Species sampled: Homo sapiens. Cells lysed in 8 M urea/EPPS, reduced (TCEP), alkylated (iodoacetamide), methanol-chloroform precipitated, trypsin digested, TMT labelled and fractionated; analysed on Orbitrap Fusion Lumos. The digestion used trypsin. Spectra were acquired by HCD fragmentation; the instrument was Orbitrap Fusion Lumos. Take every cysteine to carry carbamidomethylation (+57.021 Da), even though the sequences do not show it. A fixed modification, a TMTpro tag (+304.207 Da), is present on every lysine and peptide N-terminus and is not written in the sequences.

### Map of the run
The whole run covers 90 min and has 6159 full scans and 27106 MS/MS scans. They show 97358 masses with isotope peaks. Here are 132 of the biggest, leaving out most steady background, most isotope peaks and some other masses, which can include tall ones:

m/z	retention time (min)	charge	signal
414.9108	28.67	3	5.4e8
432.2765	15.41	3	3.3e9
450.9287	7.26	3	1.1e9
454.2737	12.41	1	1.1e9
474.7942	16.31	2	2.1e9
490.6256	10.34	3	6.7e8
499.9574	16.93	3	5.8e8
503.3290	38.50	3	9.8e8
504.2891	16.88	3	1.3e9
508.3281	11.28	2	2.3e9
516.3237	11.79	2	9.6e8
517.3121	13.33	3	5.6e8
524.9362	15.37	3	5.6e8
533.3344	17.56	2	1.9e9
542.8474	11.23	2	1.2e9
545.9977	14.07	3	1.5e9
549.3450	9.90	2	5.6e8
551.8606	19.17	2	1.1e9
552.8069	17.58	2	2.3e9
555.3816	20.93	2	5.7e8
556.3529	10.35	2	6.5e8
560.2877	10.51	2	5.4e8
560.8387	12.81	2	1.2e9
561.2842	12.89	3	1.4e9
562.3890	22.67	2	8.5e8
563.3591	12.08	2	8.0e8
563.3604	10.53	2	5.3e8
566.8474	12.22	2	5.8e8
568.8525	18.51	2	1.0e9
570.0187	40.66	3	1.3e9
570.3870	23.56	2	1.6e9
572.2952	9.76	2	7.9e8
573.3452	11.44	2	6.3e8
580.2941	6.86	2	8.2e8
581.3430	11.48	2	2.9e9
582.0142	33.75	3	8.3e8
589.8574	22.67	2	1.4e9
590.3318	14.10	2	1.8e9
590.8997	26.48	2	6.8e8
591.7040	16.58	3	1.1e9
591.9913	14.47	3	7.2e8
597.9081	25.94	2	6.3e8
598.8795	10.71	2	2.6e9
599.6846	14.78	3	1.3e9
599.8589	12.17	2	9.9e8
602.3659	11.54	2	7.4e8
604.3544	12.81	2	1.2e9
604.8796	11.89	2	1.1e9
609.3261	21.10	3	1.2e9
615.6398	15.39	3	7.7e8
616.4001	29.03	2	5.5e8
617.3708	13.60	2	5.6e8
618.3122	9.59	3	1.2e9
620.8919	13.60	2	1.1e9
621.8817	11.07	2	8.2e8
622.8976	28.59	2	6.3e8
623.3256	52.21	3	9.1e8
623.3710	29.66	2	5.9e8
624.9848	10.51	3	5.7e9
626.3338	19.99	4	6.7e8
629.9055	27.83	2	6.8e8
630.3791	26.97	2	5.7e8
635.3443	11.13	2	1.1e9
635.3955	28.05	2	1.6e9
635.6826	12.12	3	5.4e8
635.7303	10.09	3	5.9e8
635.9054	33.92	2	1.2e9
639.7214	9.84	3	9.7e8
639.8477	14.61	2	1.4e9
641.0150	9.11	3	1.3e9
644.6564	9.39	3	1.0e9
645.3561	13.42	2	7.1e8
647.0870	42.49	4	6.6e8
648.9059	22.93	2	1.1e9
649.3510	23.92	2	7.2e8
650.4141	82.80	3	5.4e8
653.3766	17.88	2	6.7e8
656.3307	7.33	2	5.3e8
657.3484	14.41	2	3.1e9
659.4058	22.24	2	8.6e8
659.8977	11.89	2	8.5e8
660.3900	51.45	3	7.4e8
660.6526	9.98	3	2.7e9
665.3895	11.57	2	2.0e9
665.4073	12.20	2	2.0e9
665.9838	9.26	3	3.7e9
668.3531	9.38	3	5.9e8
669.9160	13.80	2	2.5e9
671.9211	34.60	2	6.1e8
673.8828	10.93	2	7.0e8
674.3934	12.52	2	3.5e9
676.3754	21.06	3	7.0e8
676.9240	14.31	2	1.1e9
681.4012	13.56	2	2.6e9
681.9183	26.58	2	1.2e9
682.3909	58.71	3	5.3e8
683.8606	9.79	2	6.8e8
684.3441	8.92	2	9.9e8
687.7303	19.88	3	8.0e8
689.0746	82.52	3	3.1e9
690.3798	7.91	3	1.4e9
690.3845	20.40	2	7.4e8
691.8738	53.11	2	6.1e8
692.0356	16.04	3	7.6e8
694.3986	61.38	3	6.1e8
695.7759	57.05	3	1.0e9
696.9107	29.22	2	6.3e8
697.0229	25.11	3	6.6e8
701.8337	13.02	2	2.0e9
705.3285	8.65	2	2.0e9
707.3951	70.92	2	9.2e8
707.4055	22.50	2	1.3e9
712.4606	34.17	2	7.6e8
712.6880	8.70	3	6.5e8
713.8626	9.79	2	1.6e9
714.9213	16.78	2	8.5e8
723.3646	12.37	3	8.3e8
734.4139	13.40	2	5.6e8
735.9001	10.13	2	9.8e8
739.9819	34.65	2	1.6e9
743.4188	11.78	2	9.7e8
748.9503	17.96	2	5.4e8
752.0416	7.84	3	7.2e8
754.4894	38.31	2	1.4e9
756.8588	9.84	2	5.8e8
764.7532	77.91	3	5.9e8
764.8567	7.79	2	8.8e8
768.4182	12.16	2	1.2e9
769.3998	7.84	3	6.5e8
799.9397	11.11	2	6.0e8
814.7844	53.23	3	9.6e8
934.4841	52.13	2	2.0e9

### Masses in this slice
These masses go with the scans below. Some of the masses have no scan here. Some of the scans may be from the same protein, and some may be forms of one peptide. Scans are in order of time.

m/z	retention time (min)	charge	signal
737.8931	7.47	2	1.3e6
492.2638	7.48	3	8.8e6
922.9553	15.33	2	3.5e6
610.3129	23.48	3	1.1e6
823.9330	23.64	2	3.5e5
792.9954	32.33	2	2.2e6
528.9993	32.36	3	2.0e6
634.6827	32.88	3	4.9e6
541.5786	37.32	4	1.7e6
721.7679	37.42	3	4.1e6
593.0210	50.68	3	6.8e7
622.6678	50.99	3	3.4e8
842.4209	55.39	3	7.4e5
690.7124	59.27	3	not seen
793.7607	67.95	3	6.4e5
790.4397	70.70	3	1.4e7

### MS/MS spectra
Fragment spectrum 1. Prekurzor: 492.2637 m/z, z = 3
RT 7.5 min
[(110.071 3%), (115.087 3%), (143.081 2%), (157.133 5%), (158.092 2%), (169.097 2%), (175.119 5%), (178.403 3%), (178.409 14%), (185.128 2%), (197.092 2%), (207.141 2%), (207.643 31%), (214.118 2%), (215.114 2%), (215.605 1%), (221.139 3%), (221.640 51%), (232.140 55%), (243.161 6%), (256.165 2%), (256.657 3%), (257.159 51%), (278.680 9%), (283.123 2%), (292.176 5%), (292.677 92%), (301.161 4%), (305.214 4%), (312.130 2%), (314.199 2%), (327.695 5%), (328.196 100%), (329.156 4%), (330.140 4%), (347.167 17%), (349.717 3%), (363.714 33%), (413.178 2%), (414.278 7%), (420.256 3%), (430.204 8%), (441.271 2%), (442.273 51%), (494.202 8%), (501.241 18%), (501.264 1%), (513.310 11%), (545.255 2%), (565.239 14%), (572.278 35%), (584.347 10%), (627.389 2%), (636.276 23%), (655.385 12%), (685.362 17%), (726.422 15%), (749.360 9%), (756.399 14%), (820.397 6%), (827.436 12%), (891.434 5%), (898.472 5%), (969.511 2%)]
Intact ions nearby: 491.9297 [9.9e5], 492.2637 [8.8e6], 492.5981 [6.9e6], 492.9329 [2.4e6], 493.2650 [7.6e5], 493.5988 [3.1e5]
Potential peptides:
* HAAAALAAM(ox)N(deam)GR (prob. 0.99)
Ions assigned: Imm-H at 110.071; internal AA-CO at 115.087; internal AA at 143.081; internal AL-CO at 157.133; y1-NH3 at 158.092; y1 at 175.119; internal AL at 185.128; internal AAA at 214.118; y2-NH3 at 215.114; b1 2+ at 221.640; y2 at 232.140; internal AAL at 256.165; b2 2+ at 257.159; y5 2+ at 283.123; b3 2+ at 292.677; whole tag at 305.214; b4 2+ at 328.196; y3-H2O at 329.156; y3-NH3 at 330.140; y3 at 347.167; b5 2+ at 363.714; a1 at 414.278; b6 2+ at 420.256; y4-CH4SO at 430.204; b1 at 442.273; y4 at 494.202; y5-CH4SO at 501.241; b2 at 513.310; y5 at 565.239; y6-CH4SO at 572.278; b3 at 584.347; a4 at 627.389; y6 at 636.276; b4 at 655.385; y7-CH4SO at 685.362; b5 at 726.422; y7 at 749.360; y8-CH4SO at 756.399; y8 at 820.397; y9-CH4SO at 827.436; y9 at 891.434; y10-CH4SO at 898.472; y11-CH4SO at 969.511

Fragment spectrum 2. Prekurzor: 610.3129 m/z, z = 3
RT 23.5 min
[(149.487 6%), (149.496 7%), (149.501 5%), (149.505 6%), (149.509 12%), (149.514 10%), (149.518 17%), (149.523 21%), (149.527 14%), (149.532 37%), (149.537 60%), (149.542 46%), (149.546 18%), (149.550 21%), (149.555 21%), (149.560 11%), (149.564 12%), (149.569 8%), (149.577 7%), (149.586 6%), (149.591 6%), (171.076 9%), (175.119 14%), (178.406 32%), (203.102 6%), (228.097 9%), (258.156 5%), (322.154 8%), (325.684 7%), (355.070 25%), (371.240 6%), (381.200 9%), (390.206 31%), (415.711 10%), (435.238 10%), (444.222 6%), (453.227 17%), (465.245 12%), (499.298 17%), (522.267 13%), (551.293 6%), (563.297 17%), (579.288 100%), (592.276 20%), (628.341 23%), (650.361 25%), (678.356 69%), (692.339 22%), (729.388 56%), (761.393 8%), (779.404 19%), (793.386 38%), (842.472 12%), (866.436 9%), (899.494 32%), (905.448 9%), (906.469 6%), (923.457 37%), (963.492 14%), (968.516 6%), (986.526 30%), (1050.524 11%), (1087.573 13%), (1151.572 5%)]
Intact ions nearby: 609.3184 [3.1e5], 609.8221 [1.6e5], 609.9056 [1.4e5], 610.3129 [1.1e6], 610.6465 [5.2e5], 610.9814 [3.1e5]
Potential peptides:
* CGGVTSGLTEQLM(ox)R (prob. 0.99)
Ions assigned: y1 at 175.119; y2-CH4SO at 258.156; y2 at 322.154; y3-CH4SO at 371.240; y3 at 435.238; b1 at 465.245; y4-CH4SO at 499.298; b2 at 522.267; a3 at 551.293; y4 at 563.297; b3 at 579.288; y5-CH4SO at 628.341; a4 at 650.361; b4 at 678.356; y5 at 692.339; y6-CH4SO at 729.388; b5-H2O at 761.393; b5 at 779.404; y6 at 793.386; y7-CH4SO at 842.472; b6 at 866.436; y8-CH4SO at 899.494; b7-H2O at 905.448; y7 at 906.469; b7 at 923.457; y8 at 963.492; y9-CH4SO at 986.526; y9 at 1050.524; y10-CH4SO at 1087.573; y10 at 1151.572

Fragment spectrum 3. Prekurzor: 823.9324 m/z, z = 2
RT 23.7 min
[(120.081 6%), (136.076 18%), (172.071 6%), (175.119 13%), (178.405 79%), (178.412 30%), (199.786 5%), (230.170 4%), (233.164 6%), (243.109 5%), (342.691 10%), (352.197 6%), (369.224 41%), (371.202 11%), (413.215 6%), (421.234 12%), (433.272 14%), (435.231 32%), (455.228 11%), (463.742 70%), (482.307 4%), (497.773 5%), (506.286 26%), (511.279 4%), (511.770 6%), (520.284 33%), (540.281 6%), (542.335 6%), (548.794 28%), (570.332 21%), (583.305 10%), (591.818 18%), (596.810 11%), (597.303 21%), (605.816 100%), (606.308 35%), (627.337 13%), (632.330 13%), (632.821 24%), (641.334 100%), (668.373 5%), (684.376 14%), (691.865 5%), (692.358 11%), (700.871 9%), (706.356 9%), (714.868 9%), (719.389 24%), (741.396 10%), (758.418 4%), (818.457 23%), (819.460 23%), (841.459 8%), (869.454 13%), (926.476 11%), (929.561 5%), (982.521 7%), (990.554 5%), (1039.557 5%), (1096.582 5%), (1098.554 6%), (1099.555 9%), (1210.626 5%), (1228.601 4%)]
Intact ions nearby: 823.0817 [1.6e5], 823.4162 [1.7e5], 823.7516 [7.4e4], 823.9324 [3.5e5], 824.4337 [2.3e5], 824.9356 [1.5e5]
Potential peptides:
* GAHNGQGLGNAFLS (prob. 0.99)
Ions assigned: Imm-F at 120.081; internal NG at 172.071; internal GQG at 243.109; b2 at 433.272; b7-NH3 2+ at 455.228; b7 2+ at 463.742; b8-H2O 2+ at 511.279; b8-NH3 2+ at 511.770; b8 2+ at 520.284; b9-NH3 2+ at 540.281; a3 at 542.335; b9 2+ at 548.794; b3 at 570.332; b10-H2O 2+ at 596.810; b10-NH3 2+ at 597.303; b10 2+ at 605.816; b11-H2O 2+ at 632.330; b11-NH3 2+ at 632.821; b11 2+ at 641.334; b4 at 684.376; b12-NH3 2+ at 706.356; b12 2+ at 714.868; b5 at 741.396; a6 at 841.459; b6 at 869.454; b7 at 926.476; b8 at 1039.557; b9 at 1096.582; b10 at 1210.626

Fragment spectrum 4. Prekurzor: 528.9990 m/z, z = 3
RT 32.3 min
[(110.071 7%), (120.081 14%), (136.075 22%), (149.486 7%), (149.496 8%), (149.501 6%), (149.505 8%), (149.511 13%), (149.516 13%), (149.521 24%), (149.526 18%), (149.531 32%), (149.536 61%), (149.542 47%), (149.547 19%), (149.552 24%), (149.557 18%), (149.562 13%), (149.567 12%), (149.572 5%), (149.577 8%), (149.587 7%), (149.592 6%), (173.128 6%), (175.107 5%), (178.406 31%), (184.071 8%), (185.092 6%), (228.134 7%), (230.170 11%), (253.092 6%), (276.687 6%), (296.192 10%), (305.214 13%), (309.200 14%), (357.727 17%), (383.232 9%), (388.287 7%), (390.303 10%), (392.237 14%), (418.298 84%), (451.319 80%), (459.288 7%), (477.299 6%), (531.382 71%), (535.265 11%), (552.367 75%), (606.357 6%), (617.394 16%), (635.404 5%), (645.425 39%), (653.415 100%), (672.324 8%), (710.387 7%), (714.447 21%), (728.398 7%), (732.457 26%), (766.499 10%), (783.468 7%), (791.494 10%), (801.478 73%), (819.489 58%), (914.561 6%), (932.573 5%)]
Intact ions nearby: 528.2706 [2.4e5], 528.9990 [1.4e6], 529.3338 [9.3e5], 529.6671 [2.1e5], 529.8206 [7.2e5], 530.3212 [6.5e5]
Potential peptides:
* IINSSITTK (prob. 0.99)
Ions assigned: internal IN at 228.134; y2 2+ at 276.687; whole tag at 305.214; a1 at 390.303; b1 at 418.298; y1 at 451.319; b2 at 531.382; y2 at 552.367; y3-H2O at 635.404; b3 at 645.425; y3 at 653.415; b4-H2O at 714.447; b4 at 732.457; y4 at 766.499; a5 at 791.494; b5-H2O at 801.478; b5 at 819.489; b6-H2O at 914.561; b6 at 932.573

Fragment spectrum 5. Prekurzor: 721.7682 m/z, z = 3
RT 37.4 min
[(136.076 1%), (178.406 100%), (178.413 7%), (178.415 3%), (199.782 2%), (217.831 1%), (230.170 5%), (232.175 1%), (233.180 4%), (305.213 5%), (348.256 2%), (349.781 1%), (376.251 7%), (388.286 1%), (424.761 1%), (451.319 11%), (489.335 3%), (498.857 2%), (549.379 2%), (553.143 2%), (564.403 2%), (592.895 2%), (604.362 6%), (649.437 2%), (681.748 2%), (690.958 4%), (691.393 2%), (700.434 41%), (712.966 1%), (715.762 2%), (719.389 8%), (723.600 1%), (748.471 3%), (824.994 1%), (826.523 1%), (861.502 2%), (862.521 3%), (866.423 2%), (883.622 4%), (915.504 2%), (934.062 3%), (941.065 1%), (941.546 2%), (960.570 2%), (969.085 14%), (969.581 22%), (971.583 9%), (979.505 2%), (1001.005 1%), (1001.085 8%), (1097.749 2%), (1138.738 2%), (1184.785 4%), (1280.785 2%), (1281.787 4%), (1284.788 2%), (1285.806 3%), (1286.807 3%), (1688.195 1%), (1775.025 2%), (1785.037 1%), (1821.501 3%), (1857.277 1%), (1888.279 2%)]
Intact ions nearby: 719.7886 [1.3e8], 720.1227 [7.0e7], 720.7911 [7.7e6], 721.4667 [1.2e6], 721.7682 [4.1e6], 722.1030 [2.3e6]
Potential peptides:
* ALDDM(ox)ISTLKK (prob. 0.99)
Ions assigned: whole tag at 305.213; a1 at 348.256; b1 at 376.251; y1 at 451.319; b2 at 489.335; y3 2+ at 498.857; y4 2+ at 549.379; y5 2+ at 592.895; b3 at 604.362; y6 2+ at 649.437; a4 at 691.393; parent-CH4SO 3+ at 700.434; parent-H2O 3+ at 715.762; b4 at 719.389; b5 at 866.423; y2 at 883.622; b6-CH4SO at 915.504; b6 at 979.505; y4 at 1097.749; y5 at 1184.785

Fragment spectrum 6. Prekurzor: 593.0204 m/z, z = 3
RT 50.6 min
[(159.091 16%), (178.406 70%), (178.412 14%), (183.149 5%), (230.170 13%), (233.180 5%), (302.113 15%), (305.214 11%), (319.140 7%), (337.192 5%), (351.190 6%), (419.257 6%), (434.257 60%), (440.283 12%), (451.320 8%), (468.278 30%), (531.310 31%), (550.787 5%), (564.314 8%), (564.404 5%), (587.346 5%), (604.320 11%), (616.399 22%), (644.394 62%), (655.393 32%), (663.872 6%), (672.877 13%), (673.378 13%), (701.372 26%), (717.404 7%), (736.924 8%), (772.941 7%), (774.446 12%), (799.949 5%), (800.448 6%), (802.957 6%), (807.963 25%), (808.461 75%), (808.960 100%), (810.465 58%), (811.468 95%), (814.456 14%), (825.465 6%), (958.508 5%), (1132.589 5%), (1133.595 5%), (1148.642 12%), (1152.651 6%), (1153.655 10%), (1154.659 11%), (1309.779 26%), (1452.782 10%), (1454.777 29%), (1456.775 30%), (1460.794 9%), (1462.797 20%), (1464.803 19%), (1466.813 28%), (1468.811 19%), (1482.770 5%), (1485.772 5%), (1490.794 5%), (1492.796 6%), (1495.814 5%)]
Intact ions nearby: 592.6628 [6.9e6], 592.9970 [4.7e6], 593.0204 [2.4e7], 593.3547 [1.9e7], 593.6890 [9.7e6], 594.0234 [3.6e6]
Potential peptides:
* YPIREDLLK, carrying a sodium ion in place of a proton (+21.982 Da) at an undetermined site (prob. 0.30)
Ions assigned: whole tag at 305.214; a1 at 440.283; y1 at 451.320; b1 at 468.278; b6 2+ at 550.787; y2 at 564.404; parent-NH3 3+ at 587.346; y8 2+ at 655.393; b8 2+ at 663.872; y8 at 1309.779

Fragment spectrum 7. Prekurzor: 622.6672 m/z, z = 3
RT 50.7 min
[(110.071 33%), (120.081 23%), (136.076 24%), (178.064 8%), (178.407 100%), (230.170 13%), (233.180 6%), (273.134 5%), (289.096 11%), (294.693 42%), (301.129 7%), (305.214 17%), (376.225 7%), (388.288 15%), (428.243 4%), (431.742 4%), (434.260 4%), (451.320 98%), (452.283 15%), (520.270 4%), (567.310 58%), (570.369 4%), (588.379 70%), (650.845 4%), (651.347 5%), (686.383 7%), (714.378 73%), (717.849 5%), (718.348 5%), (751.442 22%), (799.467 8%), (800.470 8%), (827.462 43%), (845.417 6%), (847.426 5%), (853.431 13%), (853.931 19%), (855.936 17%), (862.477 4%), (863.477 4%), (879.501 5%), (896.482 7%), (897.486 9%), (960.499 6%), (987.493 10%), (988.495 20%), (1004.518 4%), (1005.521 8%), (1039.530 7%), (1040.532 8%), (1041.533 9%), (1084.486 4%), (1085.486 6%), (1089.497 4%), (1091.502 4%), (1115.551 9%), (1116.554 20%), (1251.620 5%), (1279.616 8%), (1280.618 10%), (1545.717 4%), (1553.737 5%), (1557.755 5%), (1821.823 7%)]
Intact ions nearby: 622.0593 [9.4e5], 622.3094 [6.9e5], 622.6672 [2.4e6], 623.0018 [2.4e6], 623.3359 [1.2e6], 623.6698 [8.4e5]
Potential peptides:
* FDFLCQYHK (prob. 0.99)
Ions assigned: Imm-H at 110.071; Imm-F at 120.081; Imm-Y at 136.076; internal YH-CO at 273.134; internal CQ at 289.096; y2 2+ at 294.693; internal YH at 301.129; whole tag at 305.214; y3 2+ at 376.225; y4-NH3 2+ at 431.742; y1 at 451.320; b1 at 452.283; y5 2+ at 520.270; b2 at 567.310; y2-H2O at 570.369; y2 at 588.379; a3 at 686.383; b3 at 714.378; y3 at 751.442; a4 at 799.467; a4 13C at 800.470; b4 at 827.462; y4-NH3 at 862.477; y4-NH3 13C at 863.477; y4 at 879.501; b5 at 987.493; y5 at 1039.530; y5 13C at 1040.532; y5 13C2 at 1041.533; b6 at 1115.551

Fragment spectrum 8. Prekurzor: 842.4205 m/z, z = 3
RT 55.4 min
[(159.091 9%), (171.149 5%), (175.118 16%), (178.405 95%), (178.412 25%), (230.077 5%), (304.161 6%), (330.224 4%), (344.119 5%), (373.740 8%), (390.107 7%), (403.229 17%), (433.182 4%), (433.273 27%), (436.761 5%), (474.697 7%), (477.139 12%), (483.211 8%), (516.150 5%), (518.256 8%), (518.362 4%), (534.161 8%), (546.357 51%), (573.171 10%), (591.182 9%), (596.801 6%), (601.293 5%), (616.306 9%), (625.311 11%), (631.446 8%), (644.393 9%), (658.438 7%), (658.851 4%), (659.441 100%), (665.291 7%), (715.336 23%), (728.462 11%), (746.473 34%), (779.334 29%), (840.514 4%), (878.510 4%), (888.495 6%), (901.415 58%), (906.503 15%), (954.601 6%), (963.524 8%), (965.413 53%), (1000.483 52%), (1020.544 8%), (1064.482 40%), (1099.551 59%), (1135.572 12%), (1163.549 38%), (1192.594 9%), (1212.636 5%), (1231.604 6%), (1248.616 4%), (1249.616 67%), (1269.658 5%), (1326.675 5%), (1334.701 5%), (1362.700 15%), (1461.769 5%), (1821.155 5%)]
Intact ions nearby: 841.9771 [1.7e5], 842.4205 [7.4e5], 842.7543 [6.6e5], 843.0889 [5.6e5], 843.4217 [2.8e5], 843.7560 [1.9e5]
Potential peptides:
* QLISCGGDGGIVVWNM(ox)DVER (prob. 0.99)
Ions assigned: Imm-W at 159.091; y1 at 175.118; internal GGD at 230.077; y2 at 304.161; internal CGGD at 390.107; y3 at 403.229; b1 at 433.273; y7-NH3 2+ at 474.697; y7 2+ at 483.211; y4 at 518.256; a2 at 518.362; b2 at 546.357; y5-CH4SO at 601.293; a3 at 631.446; b3 at 659.441; y5 at 665.291; y6-CH4SO at 715.336; b4-H2O at 728.462; b4 at 746.473; y6 at 779.334; a5 at 878.510; b5-H2O at 888.495; y7-CH4SO at 901.415; b5 at 906.503; b6 at 963.524; y7 at 965.413; y8-CH4SO at 1000.483; b7 at 1020.544; y8 at 1064.482; y9-CH4SO at 1099.551; b8 at 1135.572; y9 at 1163.549; b9 at 1192.594; y10-CH4SO at 1212.636; b10-H2O at 1231.604; b10 at 1249.616; y11-CH4SO at 1269.658; y12-CH4SO at 1326.675; a11 at 1334.701; b11 at 1362.700; b12 at 1461.769

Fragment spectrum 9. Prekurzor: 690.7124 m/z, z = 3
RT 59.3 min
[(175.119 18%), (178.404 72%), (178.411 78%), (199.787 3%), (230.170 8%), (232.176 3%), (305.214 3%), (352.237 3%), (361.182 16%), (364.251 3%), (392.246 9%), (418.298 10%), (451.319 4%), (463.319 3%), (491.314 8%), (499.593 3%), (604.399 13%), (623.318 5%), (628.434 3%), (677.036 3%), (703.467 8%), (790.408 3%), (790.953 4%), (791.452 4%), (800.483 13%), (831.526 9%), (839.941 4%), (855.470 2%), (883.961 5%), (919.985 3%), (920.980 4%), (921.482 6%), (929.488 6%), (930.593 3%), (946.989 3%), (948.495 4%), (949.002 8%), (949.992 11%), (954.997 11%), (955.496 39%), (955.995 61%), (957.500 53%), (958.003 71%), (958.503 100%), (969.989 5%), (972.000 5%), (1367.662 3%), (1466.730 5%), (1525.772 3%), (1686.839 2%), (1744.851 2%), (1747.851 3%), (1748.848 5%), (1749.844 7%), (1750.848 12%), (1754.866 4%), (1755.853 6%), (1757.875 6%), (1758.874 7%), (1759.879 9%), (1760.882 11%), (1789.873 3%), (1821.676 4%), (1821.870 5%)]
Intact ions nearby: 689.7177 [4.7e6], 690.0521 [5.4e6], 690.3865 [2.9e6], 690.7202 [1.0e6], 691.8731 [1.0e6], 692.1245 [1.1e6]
Potential peptides: unknown

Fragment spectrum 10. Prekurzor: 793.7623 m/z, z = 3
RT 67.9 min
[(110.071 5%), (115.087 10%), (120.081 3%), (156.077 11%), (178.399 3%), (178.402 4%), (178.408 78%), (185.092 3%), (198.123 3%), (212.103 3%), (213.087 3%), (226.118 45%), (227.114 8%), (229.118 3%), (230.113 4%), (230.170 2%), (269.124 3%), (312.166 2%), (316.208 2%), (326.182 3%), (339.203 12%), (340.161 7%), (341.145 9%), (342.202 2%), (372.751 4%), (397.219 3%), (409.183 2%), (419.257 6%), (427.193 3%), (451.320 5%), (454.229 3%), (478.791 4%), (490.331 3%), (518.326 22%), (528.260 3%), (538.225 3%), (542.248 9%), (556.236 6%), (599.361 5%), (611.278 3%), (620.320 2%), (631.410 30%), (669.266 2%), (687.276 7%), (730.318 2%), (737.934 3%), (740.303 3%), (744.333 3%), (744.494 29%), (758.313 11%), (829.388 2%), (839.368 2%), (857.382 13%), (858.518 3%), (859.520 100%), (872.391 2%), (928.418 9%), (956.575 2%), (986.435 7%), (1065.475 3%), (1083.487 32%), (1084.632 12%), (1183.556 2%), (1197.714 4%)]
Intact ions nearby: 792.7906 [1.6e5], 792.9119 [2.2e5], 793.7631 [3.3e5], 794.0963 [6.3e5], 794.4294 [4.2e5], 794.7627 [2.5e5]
Potential peptides:
* NVLLDPQLVPGGGASEMAVAH (prob. 0.99)
Ions assigned: Imm-H at 110.071; y1 at 156.077; internal DP-CO at 185.092; internal PQ-CO at 198.123; internal PGG at 212.103; internal DP at 213.087; internal PQ at 226.118; y2 at 227.114; internal LD at 229.118; internal PGGG at 269.124; y3 at 326.182; internal PQL at 339.203; internal PGGGA at 340.161; internal DPQ at 341.145; internal LLD at 342.202; y4 at 397.219; b1 at 419.257; internal PGGGAS at 427.193; internal LDPQ at 454.229; a2 at 490.331; b2 at 518.326; y5 at 528.260; y12 2+ at 542.248; b3 at 631.410; y7 at 744.333; b4 at 744.494; b5 at 859.520; y9 at 872.391; b6 at 956.575; y11 at 986.435; y12-H2O at 1065.475; y12 at 1083.487; b7 at 1084.632; b8 at 1197.714

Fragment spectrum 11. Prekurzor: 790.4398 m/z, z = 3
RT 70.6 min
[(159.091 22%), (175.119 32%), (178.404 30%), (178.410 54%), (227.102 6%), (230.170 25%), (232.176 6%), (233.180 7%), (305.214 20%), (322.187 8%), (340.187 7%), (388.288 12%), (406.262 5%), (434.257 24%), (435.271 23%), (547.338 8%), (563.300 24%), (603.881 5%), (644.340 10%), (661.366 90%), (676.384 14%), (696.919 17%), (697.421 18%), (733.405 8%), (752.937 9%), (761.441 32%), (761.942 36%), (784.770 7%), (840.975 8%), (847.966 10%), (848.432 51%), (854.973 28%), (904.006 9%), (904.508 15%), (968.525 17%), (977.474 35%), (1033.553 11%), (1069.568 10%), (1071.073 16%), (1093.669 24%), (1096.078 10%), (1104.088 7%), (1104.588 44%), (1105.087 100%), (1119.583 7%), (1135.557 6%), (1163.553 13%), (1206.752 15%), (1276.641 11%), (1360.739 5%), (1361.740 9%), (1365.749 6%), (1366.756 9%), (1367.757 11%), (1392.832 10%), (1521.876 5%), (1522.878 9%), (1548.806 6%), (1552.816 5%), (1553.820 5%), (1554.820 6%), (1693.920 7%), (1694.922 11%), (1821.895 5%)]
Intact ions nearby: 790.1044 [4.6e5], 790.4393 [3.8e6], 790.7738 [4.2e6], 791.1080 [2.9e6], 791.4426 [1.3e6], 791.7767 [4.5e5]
Potential peptides:
* EELGDEWLKPELFR (prob. 0.99)
Ions assigned: Imm-W at 159.091; y1 at 175.119; internal PE at 227.102; whole tag at 305.214; y2 at 322.187; internal PEL at 340.187; a1 at 406.262; b1 at 434.257; y3 at 435.271; y6 2+ at 547.338; b2 at 563.300; y7 2+ at 603.881; y5-NH3 at 644.340; y5 at 661.366; b3 at 676.384; y8 2+ at 696.919; y8 2+ 13C at 697.421; b4 at 733.405; y9 2+ at 761.441; y9 2+ 13C at 761.942; parent-NH3 3+ at 784.770; b5 at 848.432; b9 2+ at 854.973; y12 2+ at 904.006; y12 2+ 13C at 904.508; y13 2+ at 968.525; b6 at 977.474; y6 at 1093.669; a7 at 1135.557; b7 at 1163.553; y7 at 1206.752; b8 at 1276.641; y8 at 1392.832; y9 at 1521.876; y9 13C at 1522.878; y11 at 1693.920; y11 13C at 1694.922

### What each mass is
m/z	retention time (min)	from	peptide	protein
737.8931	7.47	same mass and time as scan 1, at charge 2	HAAAALAAM(ox)N(deam)GR	TIA1
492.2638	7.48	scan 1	HAAAALAAM(ox)N(deam)GR	TIA1
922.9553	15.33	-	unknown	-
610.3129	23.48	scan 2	CGGVTSGLTEQLM(ox)R	TIA1
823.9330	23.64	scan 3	GAHNGQGLGNAFLS	OLA1
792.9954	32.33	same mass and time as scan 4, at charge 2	IINSSITTK	CCT3
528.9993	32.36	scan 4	IINSSITTK	CCT3
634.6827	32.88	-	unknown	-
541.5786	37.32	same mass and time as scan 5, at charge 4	ALDDM(ox)ISTLKK	CCT3
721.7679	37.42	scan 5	ALDDM(ox)ISTLKK	CCT3
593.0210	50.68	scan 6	YPIREDLLK plus a sodium ion in place of a proton (+21.982 Da), site not determined (only a guess)	DERA, if the peptide is right
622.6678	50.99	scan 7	FDFLCQYHK	OLA1
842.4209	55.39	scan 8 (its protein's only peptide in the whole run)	QLISCGGDGGIVVWNM(ox)DVER	WDFY2 (rests on one peptide)
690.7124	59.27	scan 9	unknown	-
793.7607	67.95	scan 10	NVLLDPQLVPGGGASEMAVAH	CCT3
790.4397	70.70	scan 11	EELGDEWLKPELFR	DERA

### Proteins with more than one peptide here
- Scans 1 and 2: 2 peptides of Cytotoxic granule associated RNA binding protein TIA1 (TIA1, P31483). These scans cover residues 58-69 and 218-231 of its 386 residues.
- Scans 3 and 7: 2 peptides of Obg-like ATPase 1 (OLA1, Q9NTK5). These scans cover residues 71-79 and 99-112 of its 396 residues.
- Scans 4, 5 and 10: 3 peptides of T-complex protein 1 subunit gamma (CCT3, P49368). These scans cover residues 129-139, 155-163 and 400-420 of its 545 residues.